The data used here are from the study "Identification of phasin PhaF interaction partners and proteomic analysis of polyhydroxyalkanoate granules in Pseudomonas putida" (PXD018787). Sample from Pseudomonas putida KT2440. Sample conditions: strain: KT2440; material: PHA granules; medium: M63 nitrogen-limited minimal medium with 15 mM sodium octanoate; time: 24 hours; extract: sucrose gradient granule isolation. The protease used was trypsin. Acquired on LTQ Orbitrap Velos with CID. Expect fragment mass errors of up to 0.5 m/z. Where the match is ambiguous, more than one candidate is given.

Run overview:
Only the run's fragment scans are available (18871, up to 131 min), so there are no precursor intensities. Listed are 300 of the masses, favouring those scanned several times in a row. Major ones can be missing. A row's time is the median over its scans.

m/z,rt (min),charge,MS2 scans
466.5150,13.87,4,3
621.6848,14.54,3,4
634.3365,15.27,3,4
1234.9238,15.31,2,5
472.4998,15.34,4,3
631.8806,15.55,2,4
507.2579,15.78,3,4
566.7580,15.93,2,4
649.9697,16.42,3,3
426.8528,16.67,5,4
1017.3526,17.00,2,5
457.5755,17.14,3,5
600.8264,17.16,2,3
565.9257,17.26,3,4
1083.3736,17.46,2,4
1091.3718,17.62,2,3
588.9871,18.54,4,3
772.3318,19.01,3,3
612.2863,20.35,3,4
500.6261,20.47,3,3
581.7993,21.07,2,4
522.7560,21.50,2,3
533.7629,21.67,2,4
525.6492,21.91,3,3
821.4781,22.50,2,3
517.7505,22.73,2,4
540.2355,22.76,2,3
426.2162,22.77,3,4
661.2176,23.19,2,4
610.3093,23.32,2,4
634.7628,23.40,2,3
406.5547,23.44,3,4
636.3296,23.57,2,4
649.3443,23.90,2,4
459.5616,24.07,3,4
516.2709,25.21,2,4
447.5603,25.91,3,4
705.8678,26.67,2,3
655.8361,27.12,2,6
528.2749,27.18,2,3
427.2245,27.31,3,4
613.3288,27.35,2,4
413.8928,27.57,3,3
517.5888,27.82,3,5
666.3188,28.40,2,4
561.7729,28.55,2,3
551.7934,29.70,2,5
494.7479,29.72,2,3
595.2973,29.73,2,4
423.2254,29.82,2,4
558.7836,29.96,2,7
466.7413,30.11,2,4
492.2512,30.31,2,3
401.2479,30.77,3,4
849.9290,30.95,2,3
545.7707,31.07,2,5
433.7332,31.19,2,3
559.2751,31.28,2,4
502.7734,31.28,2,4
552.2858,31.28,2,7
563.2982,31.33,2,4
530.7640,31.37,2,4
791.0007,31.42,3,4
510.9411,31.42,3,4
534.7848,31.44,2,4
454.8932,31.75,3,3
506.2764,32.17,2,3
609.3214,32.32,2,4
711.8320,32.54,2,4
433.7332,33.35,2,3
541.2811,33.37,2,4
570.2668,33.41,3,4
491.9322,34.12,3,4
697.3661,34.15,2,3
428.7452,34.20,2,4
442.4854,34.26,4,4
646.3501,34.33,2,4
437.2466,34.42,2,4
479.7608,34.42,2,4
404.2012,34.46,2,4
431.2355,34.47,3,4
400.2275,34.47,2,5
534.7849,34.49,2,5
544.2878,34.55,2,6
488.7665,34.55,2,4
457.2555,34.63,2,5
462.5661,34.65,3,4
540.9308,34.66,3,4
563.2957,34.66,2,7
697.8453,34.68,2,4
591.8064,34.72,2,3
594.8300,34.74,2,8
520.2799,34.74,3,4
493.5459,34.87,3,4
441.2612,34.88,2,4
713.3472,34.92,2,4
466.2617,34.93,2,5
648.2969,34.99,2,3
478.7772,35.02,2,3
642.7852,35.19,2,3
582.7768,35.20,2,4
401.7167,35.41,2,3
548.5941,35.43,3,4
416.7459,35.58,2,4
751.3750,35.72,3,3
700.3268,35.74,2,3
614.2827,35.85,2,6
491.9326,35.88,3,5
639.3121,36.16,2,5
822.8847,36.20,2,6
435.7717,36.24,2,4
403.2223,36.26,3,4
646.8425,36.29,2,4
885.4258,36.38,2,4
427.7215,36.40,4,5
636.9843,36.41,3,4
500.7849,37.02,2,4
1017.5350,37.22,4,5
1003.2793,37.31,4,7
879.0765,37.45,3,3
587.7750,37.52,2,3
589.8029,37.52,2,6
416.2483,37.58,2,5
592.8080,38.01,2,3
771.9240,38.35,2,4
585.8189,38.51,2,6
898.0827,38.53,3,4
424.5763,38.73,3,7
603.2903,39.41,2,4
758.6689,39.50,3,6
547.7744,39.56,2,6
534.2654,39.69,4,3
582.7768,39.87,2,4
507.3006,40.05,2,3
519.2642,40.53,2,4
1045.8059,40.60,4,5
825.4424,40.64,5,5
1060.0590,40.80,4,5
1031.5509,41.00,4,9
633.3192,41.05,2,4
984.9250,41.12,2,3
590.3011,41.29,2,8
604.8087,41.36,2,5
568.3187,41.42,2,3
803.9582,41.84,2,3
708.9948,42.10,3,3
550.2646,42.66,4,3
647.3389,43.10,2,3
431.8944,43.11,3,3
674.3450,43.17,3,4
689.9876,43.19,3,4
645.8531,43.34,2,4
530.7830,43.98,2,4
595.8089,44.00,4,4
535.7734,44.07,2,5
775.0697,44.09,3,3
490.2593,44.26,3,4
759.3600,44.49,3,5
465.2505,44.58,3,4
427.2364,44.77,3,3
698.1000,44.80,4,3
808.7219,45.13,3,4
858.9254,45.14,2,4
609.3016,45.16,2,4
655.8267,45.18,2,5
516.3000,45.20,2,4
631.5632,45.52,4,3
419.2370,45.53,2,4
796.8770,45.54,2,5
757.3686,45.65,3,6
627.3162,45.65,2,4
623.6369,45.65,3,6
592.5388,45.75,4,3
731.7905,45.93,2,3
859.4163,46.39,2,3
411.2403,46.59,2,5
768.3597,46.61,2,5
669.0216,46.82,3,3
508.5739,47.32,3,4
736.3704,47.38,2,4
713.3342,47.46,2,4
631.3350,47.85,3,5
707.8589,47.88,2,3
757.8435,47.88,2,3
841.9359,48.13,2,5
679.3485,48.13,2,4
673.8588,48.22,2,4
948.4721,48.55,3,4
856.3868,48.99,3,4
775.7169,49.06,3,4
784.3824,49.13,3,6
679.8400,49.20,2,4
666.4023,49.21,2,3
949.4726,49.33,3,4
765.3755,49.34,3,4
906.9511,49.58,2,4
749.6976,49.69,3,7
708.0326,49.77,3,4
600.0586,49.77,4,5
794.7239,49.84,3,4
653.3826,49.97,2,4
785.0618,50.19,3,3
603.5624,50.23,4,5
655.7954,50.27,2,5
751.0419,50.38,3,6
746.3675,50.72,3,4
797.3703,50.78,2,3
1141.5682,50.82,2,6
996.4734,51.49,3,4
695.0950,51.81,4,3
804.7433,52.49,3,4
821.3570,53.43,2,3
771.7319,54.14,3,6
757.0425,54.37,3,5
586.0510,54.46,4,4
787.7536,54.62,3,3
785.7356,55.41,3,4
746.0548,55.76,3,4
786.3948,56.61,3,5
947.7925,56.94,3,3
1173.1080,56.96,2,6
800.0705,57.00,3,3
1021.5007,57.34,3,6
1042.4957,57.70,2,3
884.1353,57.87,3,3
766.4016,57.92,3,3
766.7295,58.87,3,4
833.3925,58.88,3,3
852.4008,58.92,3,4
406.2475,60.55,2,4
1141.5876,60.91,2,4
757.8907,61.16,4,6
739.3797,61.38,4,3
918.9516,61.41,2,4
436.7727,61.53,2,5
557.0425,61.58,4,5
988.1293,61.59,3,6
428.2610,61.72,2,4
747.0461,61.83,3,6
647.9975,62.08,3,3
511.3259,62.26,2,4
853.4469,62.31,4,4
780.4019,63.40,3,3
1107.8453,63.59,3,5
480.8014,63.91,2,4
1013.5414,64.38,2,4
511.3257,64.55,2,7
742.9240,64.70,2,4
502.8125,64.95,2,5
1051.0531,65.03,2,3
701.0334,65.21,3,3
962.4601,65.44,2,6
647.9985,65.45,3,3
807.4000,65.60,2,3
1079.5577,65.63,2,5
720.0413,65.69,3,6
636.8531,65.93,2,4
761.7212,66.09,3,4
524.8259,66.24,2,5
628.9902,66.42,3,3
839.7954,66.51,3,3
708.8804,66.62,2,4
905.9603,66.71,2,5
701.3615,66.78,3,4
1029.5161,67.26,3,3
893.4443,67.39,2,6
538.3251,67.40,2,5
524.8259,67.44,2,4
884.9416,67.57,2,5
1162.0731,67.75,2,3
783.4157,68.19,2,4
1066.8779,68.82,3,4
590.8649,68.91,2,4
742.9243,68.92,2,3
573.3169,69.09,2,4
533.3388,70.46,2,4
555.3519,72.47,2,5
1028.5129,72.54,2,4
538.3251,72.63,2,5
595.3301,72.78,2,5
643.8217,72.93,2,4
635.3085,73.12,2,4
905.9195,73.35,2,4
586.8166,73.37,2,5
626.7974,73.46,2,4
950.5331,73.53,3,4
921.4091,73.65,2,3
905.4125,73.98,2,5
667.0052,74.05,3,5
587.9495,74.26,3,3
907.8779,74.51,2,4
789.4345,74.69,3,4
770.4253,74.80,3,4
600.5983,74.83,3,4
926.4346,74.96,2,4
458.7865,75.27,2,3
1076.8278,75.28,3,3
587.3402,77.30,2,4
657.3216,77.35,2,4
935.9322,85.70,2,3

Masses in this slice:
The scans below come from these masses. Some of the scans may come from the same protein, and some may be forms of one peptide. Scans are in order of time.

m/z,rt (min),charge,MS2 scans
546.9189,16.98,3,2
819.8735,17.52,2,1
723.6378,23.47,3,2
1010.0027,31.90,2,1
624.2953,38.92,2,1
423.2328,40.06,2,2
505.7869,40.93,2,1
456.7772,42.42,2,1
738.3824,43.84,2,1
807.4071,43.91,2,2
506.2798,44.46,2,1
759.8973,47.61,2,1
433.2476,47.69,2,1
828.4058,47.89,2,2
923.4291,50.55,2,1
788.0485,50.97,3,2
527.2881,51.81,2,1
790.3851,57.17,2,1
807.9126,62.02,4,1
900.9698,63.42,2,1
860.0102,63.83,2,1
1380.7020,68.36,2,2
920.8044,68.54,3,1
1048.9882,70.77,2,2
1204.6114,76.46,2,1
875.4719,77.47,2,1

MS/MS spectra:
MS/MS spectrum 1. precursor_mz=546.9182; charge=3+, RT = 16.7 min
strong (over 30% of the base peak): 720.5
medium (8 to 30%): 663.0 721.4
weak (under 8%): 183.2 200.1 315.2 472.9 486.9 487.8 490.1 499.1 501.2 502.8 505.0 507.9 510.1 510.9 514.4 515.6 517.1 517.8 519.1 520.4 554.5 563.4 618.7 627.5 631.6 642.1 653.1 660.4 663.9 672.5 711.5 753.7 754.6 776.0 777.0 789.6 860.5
Candidate: AQDAQQHAEQAQE(cam)K
Confidence: more likely than not, 65%
Lower-ranked matches: something else (less likely, 35%)
Fragment assignments: 200.1: b2, 563.4: y9++, 660.4: y5, 663.0: y11++, 720.5: y12++, 860.5: y7

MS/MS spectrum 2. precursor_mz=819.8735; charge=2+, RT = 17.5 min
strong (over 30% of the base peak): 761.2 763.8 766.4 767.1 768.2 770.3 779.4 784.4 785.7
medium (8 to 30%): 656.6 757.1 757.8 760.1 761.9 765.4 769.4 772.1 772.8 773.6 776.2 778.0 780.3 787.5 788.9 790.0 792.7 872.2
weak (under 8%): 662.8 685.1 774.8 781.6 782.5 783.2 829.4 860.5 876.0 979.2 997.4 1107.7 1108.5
Candidate: AQDAQQHAE(cam)QAQEK
Confidence: less likely, 35%
Lower-ranked matches: AQDAQQHAEQAQE(cam)K (less likely, 35%); something else (less likely, 30%)
The doubt is over which residue is modified.
Fragment assignments, assuming the first: 662.8: y11++, 779.4: b7, 784.4: y13++, 860.5: y7, 997.4: y8, 1107.7: y9-H2O, 1108.5: y9-NH3

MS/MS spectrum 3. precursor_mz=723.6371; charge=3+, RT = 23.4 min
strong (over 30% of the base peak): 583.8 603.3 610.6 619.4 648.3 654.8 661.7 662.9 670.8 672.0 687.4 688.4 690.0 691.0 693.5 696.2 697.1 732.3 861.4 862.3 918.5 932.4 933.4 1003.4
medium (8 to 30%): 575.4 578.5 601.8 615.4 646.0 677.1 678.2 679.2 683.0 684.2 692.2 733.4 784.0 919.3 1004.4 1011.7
Candidate: M(ox)GEAQDKM(ox)NEAAEENAEAAK
Confidence: highly likely, 90%
Lower-ranked matches: n/a
Fragment assignments: 583.8: b10++, 603.3: y6, 619.4: b11++, 648.3: b6, 654.8: b12++, 732.3: y7, 733.4: y7 13C, 784.0: b14++, 861.4: y8, 862.3: y8 13C, 918.5: y17++, 932.4: y9, 933.4: y9 13C, 1003.4: y10, 1004.4: y10 13C, 1011.7: y19++

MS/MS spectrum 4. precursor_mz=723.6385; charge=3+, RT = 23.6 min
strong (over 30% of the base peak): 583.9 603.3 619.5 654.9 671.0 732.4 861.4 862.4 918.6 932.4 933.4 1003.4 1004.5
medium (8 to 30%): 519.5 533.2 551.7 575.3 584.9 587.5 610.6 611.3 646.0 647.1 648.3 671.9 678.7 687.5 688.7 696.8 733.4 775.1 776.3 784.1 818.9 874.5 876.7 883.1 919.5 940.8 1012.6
The same precursor as scan 3 and at about the same time. The peaks in common include that scan's b12++, b14++, y6, y7, y8, y9, y10 and y17++.
Candidate: M(ox)GEAQDKM(ox)NEAAEENAEAAK
Confidence: almost certain, 99%
Lower-ranked matches: n/a
Fragment assignments: 519.5: b9++, 533.2: b5, 583.9: b10++, 603.3: y6, 619.5: b11++, 648.3: b6, 654.9: b12++, 732.4: y7, 733.4: y7 13C, 776.3: b7, 784.1: b14++, 818.9: y15++, 861.4: y8, 862.4: y8 13C, 876.7: b16++, 883.1: y16++, 918.6: y17++, 932.4: y9, 933.4: y9 13C, 1003.4: y10, 1004.5: y10 13C

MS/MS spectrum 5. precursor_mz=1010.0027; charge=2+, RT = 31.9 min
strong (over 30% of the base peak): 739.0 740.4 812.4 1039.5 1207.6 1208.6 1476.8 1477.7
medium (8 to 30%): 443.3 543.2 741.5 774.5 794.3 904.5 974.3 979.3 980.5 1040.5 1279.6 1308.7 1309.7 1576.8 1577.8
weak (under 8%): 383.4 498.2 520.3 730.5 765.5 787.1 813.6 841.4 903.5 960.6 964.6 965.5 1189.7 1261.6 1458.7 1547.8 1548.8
Candidate: AAEEAAPATPAPTTPAEPAKQ
Confidence: highly likely, 90%
Lower-ranked matches: n/a
Fragment assignments: 443.3: y4, 520.3: y10++, 543.2: b6, 739.0: y15++, 740.4: y7, 741.5: y7 13C, 765.5: y16-H2O++, 774.5: y16++, 794.3: b9-H2O, 812.4: b9, 841.4: y8, 980.5: b11, 1039.5: y10, 1040.5: y10 13C, 1189.7: y12-H2O, 1207.6: y12, 1208.6: y12 13C, 1261.6: b14-H2O, 1279.6: b14, 1308.7: y13, 1309.7: y13 13C, 1458.7: y15-H2O, 1476.8: y15, 1477.7: y15 13C, 1547.8: y16, 1548.8: a17, 1576.8: b17, 1577.8: b17 13C

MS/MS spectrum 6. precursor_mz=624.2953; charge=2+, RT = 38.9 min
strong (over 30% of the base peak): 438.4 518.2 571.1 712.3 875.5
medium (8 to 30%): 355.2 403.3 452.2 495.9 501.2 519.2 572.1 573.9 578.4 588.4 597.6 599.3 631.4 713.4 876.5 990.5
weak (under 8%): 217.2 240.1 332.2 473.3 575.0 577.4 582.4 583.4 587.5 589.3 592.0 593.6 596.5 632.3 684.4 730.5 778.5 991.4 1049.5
Candidate: EQDPFIDAQGK
Confidence: almost certain, 99%
Lower-ranked matches: n/a
Fragment assignments: 240.1: b2-H2O, 332.2: y3, 355.2: b3-H2O, 403.3: y4, 438.4: y8++, 452.2: b4-H2O, 495.9: y9++, 501.2: y5-NH3, 518.2: y5, 519.2: y5 13C, 599.3: b5-H2O, 631.4: y6, 632.3: y6 13C, 712.3: b6-H2O, 713.4: b6-H2O 13C, 730.5: b6, 778.5: y7, 875.5: y8, 876.5: y8 13C, 990.5: y9, 991.4: y9 13C

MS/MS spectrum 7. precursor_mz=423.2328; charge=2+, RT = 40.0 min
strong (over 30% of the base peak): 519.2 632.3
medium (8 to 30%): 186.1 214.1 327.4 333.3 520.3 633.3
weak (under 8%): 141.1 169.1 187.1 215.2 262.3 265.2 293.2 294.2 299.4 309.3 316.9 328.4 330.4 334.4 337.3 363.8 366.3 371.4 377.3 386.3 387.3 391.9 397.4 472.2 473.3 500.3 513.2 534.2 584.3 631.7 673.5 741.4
Candidate: NVLWASR
Confidence: almost certain, 99%
Lower-ranked matches: n/a
Fragment assignments: 186.1: a2, 214.1: b2, 262.3: y2, 316.9: y5++, 327.4: b3, 333.3: y3, 513.2: b4, 519.2: y4, 520.3: y4 13C, 584.3: b5, 632.3: y5, 633.3: y5 13C

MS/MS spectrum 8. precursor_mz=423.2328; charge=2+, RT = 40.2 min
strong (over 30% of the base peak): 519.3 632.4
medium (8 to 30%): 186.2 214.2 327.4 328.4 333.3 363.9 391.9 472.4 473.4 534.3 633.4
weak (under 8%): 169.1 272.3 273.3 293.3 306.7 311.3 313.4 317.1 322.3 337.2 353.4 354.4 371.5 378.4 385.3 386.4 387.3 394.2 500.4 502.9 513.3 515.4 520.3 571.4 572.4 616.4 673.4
The same precursor as scan 7 and at about the same time. The peaks in common include scan 7's b2, b3, b4, y3, y4 and y5.
Candidate: NVLWASR
Confidence: highly likely, 85%
Lower-ranked matches: something else (less likely, 15%)
Fragment assignments: 186.2: a2, 214.2: b2, 327.4: b3, 333.3: y3, 513.3: b4, 519.3: y4, 520.3: y4 13C, 632.4: y5, 633.4: y5 13C

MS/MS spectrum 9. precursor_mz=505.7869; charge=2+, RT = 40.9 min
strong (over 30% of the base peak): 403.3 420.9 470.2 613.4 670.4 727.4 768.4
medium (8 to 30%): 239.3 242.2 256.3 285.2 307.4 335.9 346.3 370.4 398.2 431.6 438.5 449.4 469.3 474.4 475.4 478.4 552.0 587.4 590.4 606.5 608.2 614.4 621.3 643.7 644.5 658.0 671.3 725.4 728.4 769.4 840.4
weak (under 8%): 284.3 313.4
Candidate: LGLGGPLGNGR
Confidence: almost certain, 99%
Lower-ranked matches: n/a
Fragment assignments: 256.3: a3, 284.3: b3, 307.4: y6++, 313.4: a4, 335.9: y7++, 346.3: y3, 398.2: b5, 403.3: y4, 420.9: y9++, 449.4: y10++, 590.4: b7-H2O, 613.4: y6, 614.4: y6 13C, 670.4: y7, 671.3: y7 13C, 727.4: y8, 728.4: y8 13C, 840.4: y9

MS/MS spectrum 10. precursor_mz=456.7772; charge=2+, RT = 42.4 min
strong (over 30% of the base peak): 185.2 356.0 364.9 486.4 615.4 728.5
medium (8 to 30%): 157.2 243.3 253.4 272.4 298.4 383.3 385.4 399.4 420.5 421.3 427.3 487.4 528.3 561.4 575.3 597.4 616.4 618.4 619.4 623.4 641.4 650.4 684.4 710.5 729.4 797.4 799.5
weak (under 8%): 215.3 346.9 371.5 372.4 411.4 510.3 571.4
Candidate: LALETLPR
Confidence: almost certain, 99%
Lower-ranked matches: n/a
Fragment assignments: 157.2: a2, 185.2: b2, 272.4: y2, 298.4: b3, 356.0: y6-H2O++, 364.9: y6++, 385.4: y3, 427.3: b4, 486.4: y4, 487.4: y4 13C, 510.3: b5-H2O, 528.3: b5, 597.4: y5-H2O, 615.4: y5, 616.4: y5 13C, 623.4: b6-H2O, 641.4: b6, 710.5: y6-H2O or a7, 728.5: y6, 729.4: y6 13C, 799.5: y7

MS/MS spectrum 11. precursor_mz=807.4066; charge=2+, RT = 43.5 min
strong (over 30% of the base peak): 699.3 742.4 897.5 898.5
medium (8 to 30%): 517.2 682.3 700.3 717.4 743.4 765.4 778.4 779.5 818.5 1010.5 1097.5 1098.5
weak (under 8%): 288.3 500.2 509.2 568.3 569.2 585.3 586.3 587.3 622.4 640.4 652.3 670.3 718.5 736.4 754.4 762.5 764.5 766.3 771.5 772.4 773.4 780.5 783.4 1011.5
Candidate: SDSNLSITPPNAEIR
Confidence: highly likely, 90%
Lower-ranked matches: n/a
Fragment assignments: 288.3: y2, 500.2: b5-NH3, 517.2: b5, 585.3: y5-NH3, 587.3: b6-NH3, 682.3: y6-NH3, 699.3: y6, 700.3: y6 13C, 717.4: b7, 718.5: b7 13C, 778.4: y7-H2O, 818.5: b8, 897.5: y8, 898.5: y8 13C, 1010.5: y9, 1011.5: y9 13C, 1097.5: y10, 1098.5: y10 13C

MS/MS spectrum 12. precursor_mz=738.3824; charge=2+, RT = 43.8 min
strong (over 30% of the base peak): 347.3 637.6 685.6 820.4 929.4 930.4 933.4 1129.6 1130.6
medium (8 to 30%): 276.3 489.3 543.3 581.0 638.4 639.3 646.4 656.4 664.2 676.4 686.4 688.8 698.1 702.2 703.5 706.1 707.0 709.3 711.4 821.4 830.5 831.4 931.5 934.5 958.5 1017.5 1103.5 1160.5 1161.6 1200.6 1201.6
Candidate: M(ox)QAPVLSGPQYLR
Confidence: highly likely, 90%
Lower-ranked matches: n/a
Fragment assignments: 347.3: b3, 543.3: b5, 676.4: y5, 820.4: y7, 821.4: y7 13C, 933.4: y8, 934.5: y8 13C, 1129.6: y10, 1130.6: y10 13C, 1160.5: a11, 1200.6: y11, 1201.6: y11 13C

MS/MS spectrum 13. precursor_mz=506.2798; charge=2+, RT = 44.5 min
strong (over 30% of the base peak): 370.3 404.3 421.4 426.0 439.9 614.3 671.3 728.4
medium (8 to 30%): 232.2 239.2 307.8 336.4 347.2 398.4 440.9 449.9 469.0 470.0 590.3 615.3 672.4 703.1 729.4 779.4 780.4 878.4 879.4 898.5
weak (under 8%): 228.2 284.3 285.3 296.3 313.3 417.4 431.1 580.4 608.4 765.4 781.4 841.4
Relative to scan 9, this peptide measures about 0.99 Da heavier. The peaks in common include scan 9's b3, b5, y6++, y7++, y9++ and y10++.
Candidate: LGLGGPLGN(deam)GR
Confidence: almost certain, 99%
Lower-ranked matches: n/a
Fragment assignments: 232.2: y2, 284.3: b3, 307.8: y6++, 313.3: a4, 336.4: y7++, 347.2: y3, 398.4: b5, 404.3: y4, 421.4: y9++, 449.9: y10++, 580.4: a7, 590.3: b7-H2O, 608.4: b7, 614.3: y6, 615.3: y6 13C, 671.3: y7, 672.4: y7 13C, 728.4: y8, 729.4: y8 13C, 780.4: b9, 781.4: b9 13C, 841.4: y9, 898.5: y10

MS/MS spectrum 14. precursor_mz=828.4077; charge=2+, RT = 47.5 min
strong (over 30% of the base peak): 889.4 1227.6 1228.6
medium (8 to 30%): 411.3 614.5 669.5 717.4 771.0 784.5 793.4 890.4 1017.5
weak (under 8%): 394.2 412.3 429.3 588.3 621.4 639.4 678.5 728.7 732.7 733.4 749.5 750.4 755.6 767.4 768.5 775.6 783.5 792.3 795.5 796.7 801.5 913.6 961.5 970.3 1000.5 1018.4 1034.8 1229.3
Candidate: AGATQPLQGDEGGWLR
Confidence: highly likely, 90%
Lower-ranked matches: n/a
Fragment assignments: 411.3: b5-H2O, 429.3: b5, 588.3: y5, 614.5: y11++, 621.4: b7-H2O, 639.4: b7, 669.5: y12-H2O++, 678.5: y12++, 717.4: y6, 749.5: b8-H2O, 767.4: b8, 768.5: b8 13C, 889.4: y8, 890.4: y8 13C, 1000.5: y9-NH3, 1017.5: y9, 1018.4: y9 13C, 1227.6: y11, 1228.6: y11 13C

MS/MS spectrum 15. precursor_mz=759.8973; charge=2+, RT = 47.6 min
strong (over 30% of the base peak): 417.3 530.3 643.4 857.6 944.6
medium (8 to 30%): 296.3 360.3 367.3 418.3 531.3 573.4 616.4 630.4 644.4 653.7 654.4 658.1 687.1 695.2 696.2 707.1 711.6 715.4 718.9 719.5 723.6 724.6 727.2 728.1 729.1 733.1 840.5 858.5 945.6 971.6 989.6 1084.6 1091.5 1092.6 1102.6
Candidate: AGLGEM(ox)STLLLGGQR
Confidence: almost certain, 99%
Lower-ranked matches: n/a
Fragment assignments: 360.3: y3, 417.3: y4, 418.3: y4 13C, 530.3: y5, 531.3: y5 13C, 643.4: y6, 644.4: y6 13C, 696.2: y13++, 724.6: y14++, 857.6: y8, 944.6: y9, 945.6: y9 13C, 971.6: b10-H2O, 989.6: b10, 1084.6: b11-H2O, 1091.5: y10, 1092.6: y10 13C, 1102.6: b11

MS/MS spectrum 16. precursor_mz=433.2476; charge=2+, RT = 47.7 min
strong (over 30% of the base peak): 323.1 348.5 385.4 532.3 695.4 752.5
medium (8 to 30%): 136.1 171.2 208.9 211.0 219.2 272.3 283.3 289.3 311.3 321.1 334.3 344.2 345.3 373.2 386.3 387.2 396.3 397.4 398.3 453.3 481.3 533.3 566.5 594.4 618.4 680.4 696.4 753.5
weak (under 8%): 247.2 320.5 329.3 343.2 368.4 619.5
Candidate: LGYFLPR
Confidence: almost certain, 99%
Lower-ranked matches: n/a
Fragment assignments: 136.1: imm. Y, 171.2: b2, 272.3: y2, 334.3: b3, 348.5: y5++, 385.4: y3, 386.3: y3 13C, 453.3: a4, 481.3: b4, 532.3: y4, 533.3: y4 13C, 594.4: b5, 695.4: y5, 696.4: y5 13C, 752.5: y6, 753.5: y6 13C

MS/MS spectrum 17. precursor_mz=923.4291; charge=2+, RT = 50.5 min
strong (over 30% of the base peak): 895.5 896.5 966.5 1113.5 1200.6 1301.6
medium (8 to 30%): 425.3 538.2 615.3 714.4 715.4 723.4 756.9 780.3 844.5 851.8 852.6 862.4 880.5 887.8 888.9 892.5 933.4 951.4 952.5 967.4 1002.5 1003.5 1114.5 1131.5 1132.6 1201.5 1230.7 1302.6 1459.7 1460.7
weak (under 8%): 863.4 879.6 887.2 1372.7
Candidate: DSLASATSFAN(deam)GGQLSYR
Confidence: almost certain, 99%
Lower-ranked matches: n/a
Fragment assignments: 425.3: y3, 538.2: y4, 723.4: y6, 756.9: y15-H2O++, 780.3: y7, 862.4: b9-H2O, 880.5: b9, 895.5: y8, 896.5: y8 13C, 933.4: b10-H2O, 951.4: b10, 966.5: y9, 967.4: y9 13C, 1113.5: y10, 1114.5: y10 13C, 1200.6: y11, 1201.5: y11 13C, 1301.6: y12, 1302.6: y12 13C, 1372.7: y13, 1459.7: y14, 1460.7: y14 13C

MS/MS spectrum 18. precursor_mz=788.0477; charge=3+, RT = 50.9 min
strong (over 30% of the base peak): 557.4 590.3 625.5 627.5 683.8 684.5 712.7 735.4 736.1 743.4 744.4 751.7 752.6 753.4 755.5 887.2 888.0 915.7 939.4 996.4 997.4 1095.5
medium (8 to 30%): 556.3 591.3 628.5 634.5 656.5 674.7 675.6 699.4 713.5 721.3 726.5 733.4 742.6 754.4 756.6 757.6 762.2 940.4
Candidate: EQRPEVLISGSAVGWYGDGGER
Confidence: highly likely, 90%
Lower-ranked matches: n/a
Fragment assignments: 590.3: y6, 591.3: y6 13C, 627.5: y12++, 634.5: b12++, 683.8: b13++, 699.4: y14++, 712.7: b14++, 753.4: y7, 754.4: y7 13C, 887.2: b16++, 915.7: b17++, 939.4: y8, 940.4: y8 13C, 996.4: y9, 997.4: y9 13C, 1095.5: y10

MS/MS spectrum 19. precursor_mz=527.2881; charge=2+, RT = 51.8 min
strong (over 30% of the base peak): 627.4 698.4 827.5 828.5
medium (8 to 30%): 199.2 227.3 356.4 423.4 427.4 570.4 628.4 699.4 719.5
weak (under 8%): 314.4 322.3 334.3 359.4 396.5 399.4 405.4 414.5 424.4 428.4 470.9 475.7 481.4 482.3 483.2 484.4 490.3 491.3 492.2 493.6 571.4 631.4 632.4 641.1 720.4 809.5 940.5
Candidate: LLEAGFTFR
Confidence: almost certain, 99%
Lower-ranked matches: n/a
Fragment assignments: 199.2: a2, 227.3: b2, 314.4: y5++, 322.3: y2, 356.4: b3, 399.4: a4, 414.5: y7++, 423.4: y3, 424.4: y3 13C, 427.4: b4, 428.4: b4 13C, 470.9: y8++, 484.4: b5, 570.4: y4, 571.4: y4 13C, 627.4: y5, 628.4: y5 13C, 631.4: b6, 632.4: b6 13C, 698.4: y6, 699.4: y6 13C, 809.5: y7-H2O, 827.5: y7, 828.5: y7 13C, 940.5: y8

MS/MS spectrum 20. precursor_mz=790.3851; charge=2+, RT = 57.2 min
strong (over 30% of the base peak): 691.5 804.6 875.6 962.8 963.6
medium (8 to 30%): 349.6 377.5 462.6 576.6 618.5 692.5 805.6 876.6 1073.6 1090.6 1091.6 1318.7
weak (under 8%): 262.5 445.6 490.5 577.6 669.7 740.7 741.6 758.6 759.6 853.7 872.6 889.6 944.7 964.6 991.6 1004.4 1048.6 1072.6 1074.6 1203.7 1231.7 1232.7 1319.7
Candidate: FNDLQSALDNLSSR
Confidence: almost certain, 99%
Lower-ranked matches: n/a
Fragment assignments: 349.6: y3, 377.5: b3, 445.6: y4-NH3, 462.6: y4, 490.5: b4, 576.6: y5, 577.6: y5 13C, 618.5: b5, 691.5: y6, 692.5: y6 13C, 758.6: b7-H2O, 759.6: b7-NH3, 804.6: y7, 805.6: y7 13C, 872.6: b8-NH3, 875.6: y8, 876.6: y8 13C, 889.6: b8, 944.7: y9-H2O, 962.8: y9, 963.6: y9 13C, 1072.6: y10-H2O, 1073.6: y10-NH3, 1074.6: y10-NH3 13C, 1090.6: y10, 1091.6: y10 13C, 1231.7: b11, 1232.7: b11 13C, 1318.7: y12 or b12

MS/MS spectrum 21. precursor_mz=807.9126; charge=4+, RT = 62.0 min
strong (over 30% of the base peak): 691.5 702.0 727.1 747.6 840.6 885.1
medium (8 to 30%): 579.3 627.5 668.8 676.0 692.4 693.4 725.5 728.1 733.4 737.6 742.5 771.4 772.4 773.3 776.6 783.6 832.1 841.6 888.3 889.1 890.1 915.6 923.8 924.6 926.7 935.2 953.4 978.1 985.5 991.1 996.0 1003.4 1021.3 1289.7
Candidate: LEQLEADDHLDAVVNLAGAPIADRPWTAAR isolated at M+1
Confidence: highly likely, 85%
Lower-ranked matches: something else (less likely, 15%)
Fragment assignments: 627.5: y11++, 676.0: b12++, 691.5: y13++, 725.5: b13++, 727.1: y14++, 771.4: a7, 772.4: y22+++, 783.6: y15++, 840.6: y16++, 890.1: y17++, 953.4: y27+++, 996.0: y28+++

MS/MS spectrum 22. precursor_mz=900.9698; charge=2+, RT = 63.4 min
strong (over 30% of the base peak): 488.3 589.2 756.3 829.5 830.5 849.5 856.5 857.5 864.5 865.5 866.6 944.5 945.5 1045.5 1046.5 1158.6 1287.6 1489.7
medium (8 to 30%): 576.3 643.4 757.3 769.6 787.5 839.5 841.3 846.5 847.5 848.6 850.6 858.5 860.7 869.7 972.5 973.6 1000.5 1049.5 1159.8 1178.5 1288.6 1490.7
Candidate: LDWVEITDPGVLATSGK
Confidence: highly likely, 90%
Lower-ranked matches: n/a
Fragment assignments: 576.3: y6, 643.4: b5, 756.3: b6, 757.3: b6 13C, 829.5: y9, 830.5: y9 13C, 839.5: b7-H2O, 857.5: b7, 858.5: b7 13C, 944.5: y10, 945.5: y10 13C, 972.5: b8, 1045.5: y11, 1046.5: y11 13C, 1158.6: y12, 1159.8: y12 13C, 1287.6: y13, 1288.6: y13 13C

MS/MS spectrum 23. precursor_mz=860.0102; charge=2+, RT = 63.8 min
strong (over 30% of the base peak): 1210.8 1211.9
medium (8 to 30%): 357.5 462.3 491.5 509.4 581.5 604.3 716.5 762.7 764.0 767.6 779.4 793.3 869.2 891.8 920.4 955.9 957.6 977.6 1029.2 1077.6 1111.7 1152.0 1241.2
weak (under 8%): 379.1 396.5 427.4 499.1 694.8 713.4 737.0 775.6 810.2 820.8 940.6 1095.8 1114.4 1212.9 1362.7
Candidate: GPGLALPGVQIPVYPLK
Confidence: highly likely, 90%
Lower-ranked matches: n/a
Fragment assignments: 357.5: y3, 396.5: b5, 491.5: b6-H2O, 509.4: b6, 716.5: y6, 762.7: b9, 940.6: y8-NH3, 957.6: y8, 1095.8: y10-H2O, 1210.8: y11, 1211.9: y11 13C, 1362.7: b14

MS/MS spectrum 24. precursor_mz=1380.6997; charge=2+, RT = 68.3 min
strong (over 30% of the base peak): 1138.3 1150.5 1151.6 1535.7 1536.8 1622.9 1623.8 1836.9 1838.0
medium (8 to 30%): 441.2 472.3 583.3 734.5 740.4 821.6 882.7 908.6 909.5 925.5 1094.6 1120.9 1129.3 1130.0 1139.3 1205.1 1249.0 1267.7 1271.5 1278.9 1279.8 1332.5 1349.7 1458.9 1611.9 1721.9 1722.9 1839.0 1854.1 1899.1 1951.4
Candidate: DISGLPLDIDVSGISQGGQSSYVLSPR
Confidence: highly likely, 90%
Lower-ranked matches: n/a
Fragment assignments: 472.3: y4, 583.3: b6, 734.5: y6, 740.4: y14++, 821.6: y7, 908.6: y8, 909.5: y8 13C, 1129.3: y22-H2O++, 1138.3: y22++, 1150.5: y11, 1151.6: y11 13C, 1278.9: y12, 1279.8: y12 13C, 1535.7: y15, 1622.9: y16, 1623.8: y16 13C, 1721.9: y17, 1722.9: y17 13C, 1836.9: y18, 1838.0: y18 13C

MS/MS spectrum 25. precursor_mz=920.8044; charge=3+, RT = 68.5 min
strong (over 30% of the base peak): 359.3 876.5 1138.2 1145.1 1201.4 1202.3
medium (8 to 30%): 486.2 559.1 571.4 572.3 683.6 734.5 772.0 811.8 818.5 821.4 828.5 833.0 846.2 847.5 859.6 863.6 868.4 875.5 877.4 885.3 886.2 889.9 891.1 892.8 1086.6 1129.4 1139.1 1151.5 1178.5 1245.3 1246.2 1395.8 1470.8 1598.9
The same neutral mass as scan 24, in a different charge state and at about the same time. The peaks in common include that scan's y6, y7 and y22++.
Candidate: DISGLPLDIDVSGISQGGQSSYVLSPR
Confidence: highly likely, 90%
Lower-ranked matches: n/a
Fragment assignments: 359.3: y3, 486.2: b5, 571.4: y5, 683.6: y13++, 734.5: y6, 811.8: y16++, 821.4: y7, 1086.6: b22-H2O++, 1129.4: y22-H2O++, 1138.2: y22++, 1145.1: b23++, 1201.4: b24++, 1245.3: b25++, 1395.8: b14

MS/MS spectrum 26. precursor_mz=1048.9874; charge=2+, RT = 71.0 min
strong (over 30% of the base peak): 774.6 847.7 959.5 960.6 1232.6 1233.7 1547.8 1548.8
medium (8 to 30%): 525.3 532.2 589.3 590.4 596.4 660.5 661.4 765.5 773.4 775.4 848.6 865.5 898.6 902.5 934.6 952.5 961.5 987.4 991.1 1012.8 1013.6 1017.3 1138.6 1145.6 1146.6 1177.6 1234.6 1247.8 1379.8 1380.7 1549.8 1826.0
Candidate: GEDTFPAFSWGELAAM(ox)VPR
Confidence: almost certain, 99%
Lower-ranked matches: n/a
Fragment assignments: 532.2: b5-H2O, 589.3: y5, 590.4: y5 13C, 660.5: y6, 661.4: y6 13C, 765.5: y14-H2O++, 773.4: y7, 774.6: y14++, 847.7: y15++, 865.5: b8, 898.6: y16++, 902.5: y8, 952.5: b9, 959.5: y9, 960.6: y9 13C, 1138.6: b10, 1145.6: y10, 1146.6: y10 13C, 1232.6: y11, 1233.7: y11 13C, 1379.8: y12, 1380.7: y12 13C, 1547.8: y14, 1548.8: y14 13C, 1826.0: b17

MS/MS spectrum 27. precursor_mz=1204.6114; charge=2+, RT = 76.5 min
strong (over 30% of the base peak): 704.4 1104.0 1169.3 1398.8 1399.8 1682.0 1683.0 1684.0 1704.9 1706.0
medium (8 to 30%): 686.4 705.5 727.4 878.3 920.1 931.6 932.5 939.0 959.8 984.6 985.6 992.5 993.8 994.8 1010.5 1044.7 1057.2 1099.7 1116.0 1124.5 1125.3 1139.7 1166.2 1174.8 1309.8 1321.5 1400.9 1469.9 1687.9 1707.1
Candidate: DVQVDGLPDAPAWLGGIPFVGER
Confidence: highly likely, 90%
Lower-ranked matches: n/a
Fragment assignments: 686.4: y6-H2O, 704.4: y6, 705.5: y6 13C, 727.4: b7, 931.6: y9, 992.5: b10-H2O, 1010.5: b10, 1044.7: y10, 1398.8: y13, 1399.8: y13 13C, 1469.9: y14, 1682.0: y16, 1683.0: y16 13C, 1687.9: b17-NH3, 1704.9: b17, 1706.0: b17 13C

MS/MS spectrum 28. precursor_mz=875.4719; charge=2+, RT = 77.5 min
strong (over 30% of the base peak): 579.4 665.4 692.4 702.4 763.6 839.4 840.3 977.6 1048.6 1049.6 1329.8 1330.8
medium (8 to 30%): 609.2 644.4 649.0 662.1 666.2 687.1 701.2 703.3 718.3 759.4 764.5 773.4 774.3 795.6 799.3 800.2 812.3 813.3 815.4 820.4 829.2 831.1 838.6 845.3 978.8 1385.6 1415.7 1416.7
Candidate: DSFAPAIAITALDVAFK
Confidence: almost certain, 99%
Lower-ranked matches: n/a
Fragment assignments: 579.4: y5, 665.4: y13++, 692.4: y6, 701.2: y14++, 702.4: b7, 703.3: b7 13C, 763.6: y7, 764.5: y7 13C, 773.4: b8, 774.3: b8 13C, 977.6: y9, 978.8: y9 13C, 1048.6: y10, 1049.6: y10 13C, 1329.8: y13, 1330.8: y13 13C, 1385.6: b14

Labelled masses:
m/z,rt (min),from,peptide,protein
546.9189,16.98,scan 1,AQDAQQHAEQAQE(cam)K (uncertain),"Lipoprotein (A0A140FWL3), if the peptide is right"
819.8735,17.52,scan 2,AQDAQQHAE(cam)QAQEK (only a guess),"Lipoprotein (A0A140FWL3), if the peptide is right"
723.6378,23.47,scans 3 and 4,M(ox)GEAQDKM(ox)NEAAEENAEAAK,Lipoprotein (A0A140FWL3)
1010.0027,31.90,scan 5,AAEEAAPATPAPTTPAEPAKQ,Lipoprotein (A0A140FWL3)
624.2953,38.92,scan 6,EQDPFIDAQGK,Orotate phosphoribosyltransferase (Q88C90)
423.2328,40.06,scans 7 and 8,NVLWASR,yfcH
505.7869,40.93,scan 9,LGLGGPLGNGR,yfcH
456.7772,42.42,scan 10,LALETLPR,D-amino acid dehydrogenase 2 small subunit (Q88EY9)
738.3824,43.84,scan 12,M(ox)QAPVLSGPQYLR,cysZ
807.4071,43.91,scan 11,SDSNLSITPPNAEIR,Orotate phosphoribosyltransferase (Q88C90)
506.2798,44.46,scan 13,LGLGGPLGN(deam)GR,yfcH
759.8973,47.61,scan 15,AGLGEM(ox)STLLLGGQR,yfcH
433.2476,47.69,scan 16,LGYFLPR,cysZ
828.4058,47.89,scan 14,AGATQPLQGDEGGWLR,p-47-related protein (Q88LC8)
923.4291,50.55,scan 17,DSLASATSFAN(deam)GGQLSYR,D-amino acid dehydrogenase 2 small subunit (Q88EY9)
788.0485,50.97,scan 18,EQRPEVLISGSAVGWYGDGGER,yfcH
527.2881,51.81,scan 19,LLEAGFTFR,yfcH
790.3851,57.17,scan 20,FNDLQSALDNLSSR,yfcH
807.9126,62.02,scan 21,LEQLEADDHLDAVVNLAGAPIADRPWTAAR isolated at M+1,yfcH
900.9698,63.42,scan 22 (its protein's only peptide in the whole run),LDWVEITDPGVLATSGK,Gamma-glutamylcyclotransferase AIG2-like domain-containing protein (A0A140FWS9) (rests on one peptide)
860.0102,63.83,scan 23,GPGLALPGVQIPVYPLK,D-amino acid dehydrogenase 2 small subunit (Q88EY9)
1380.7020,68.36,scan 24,DISGLPLDIDVSGISQGGQSSYVLSPR,p-47-related protein (Q88LC8)
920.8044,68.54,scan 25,DISGLPLDIDVSGISQGGQSSYVLSPR,p-47-related protein (Q88LC8)
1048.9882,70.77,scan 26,GEDTFPAFSWGELAAM(ox)VPR,cysZ
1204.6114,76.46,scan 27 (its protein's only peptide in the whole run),DVQVDGLPDAPAWLGGIPFVGER,AI-2E family transporter (Q88FD6) (rests on one peptide)
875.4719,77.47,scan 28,DSFAPAIAITALDVAFK,Uncharacterized protein (Q88E84)

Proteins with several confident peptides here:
- Scans 3, 4 and 5: 2 peptides of Lipoprotein (PP_5661, A0A140FWL3). These scans cover residues 42-61 and 70-90 of its 90 residues. Scans 1 and 2 may belong here too.
- Scans 6 and 11: 2 peptides of Orotate phosphoribosyltransferase (PP_5293, Q88C90). These scans cover residues 2-16 and 49-59 of its 122 residues.
- Scans 7, 8, 9, 13, 15, 18, 19, 20 and 21: 7 peptides of Conserved protein with NAD(P)-binding Rossmann-fold domain (yfcH, Q88PV5). These scans cover residues 51-80, 82-88, 103-124, 184-194, 258-272 and 278-300 of its 301 residues.
- Scans 10, 17 and 23: 3 peptides of D-amino acid dehydrogenase 2 small subunit (PP_4311, Q88EY9). These scans cover residues 35-52, 255-271 and 332-339 of its 397 residues.
- Scans 12, 16 and 26: 3 peptides of Sulfate transporter CysZ (cysZ, Q88PR3). These scans cover residues 1-13, 113-131 and 140-146 of its 242 residues.
- Scans 14, 24 and 25: 2 peptides of p-47-related protein (PP_2007, Q88LC8). These scans cover residues 111-126 and 202-228 of its 410 residues.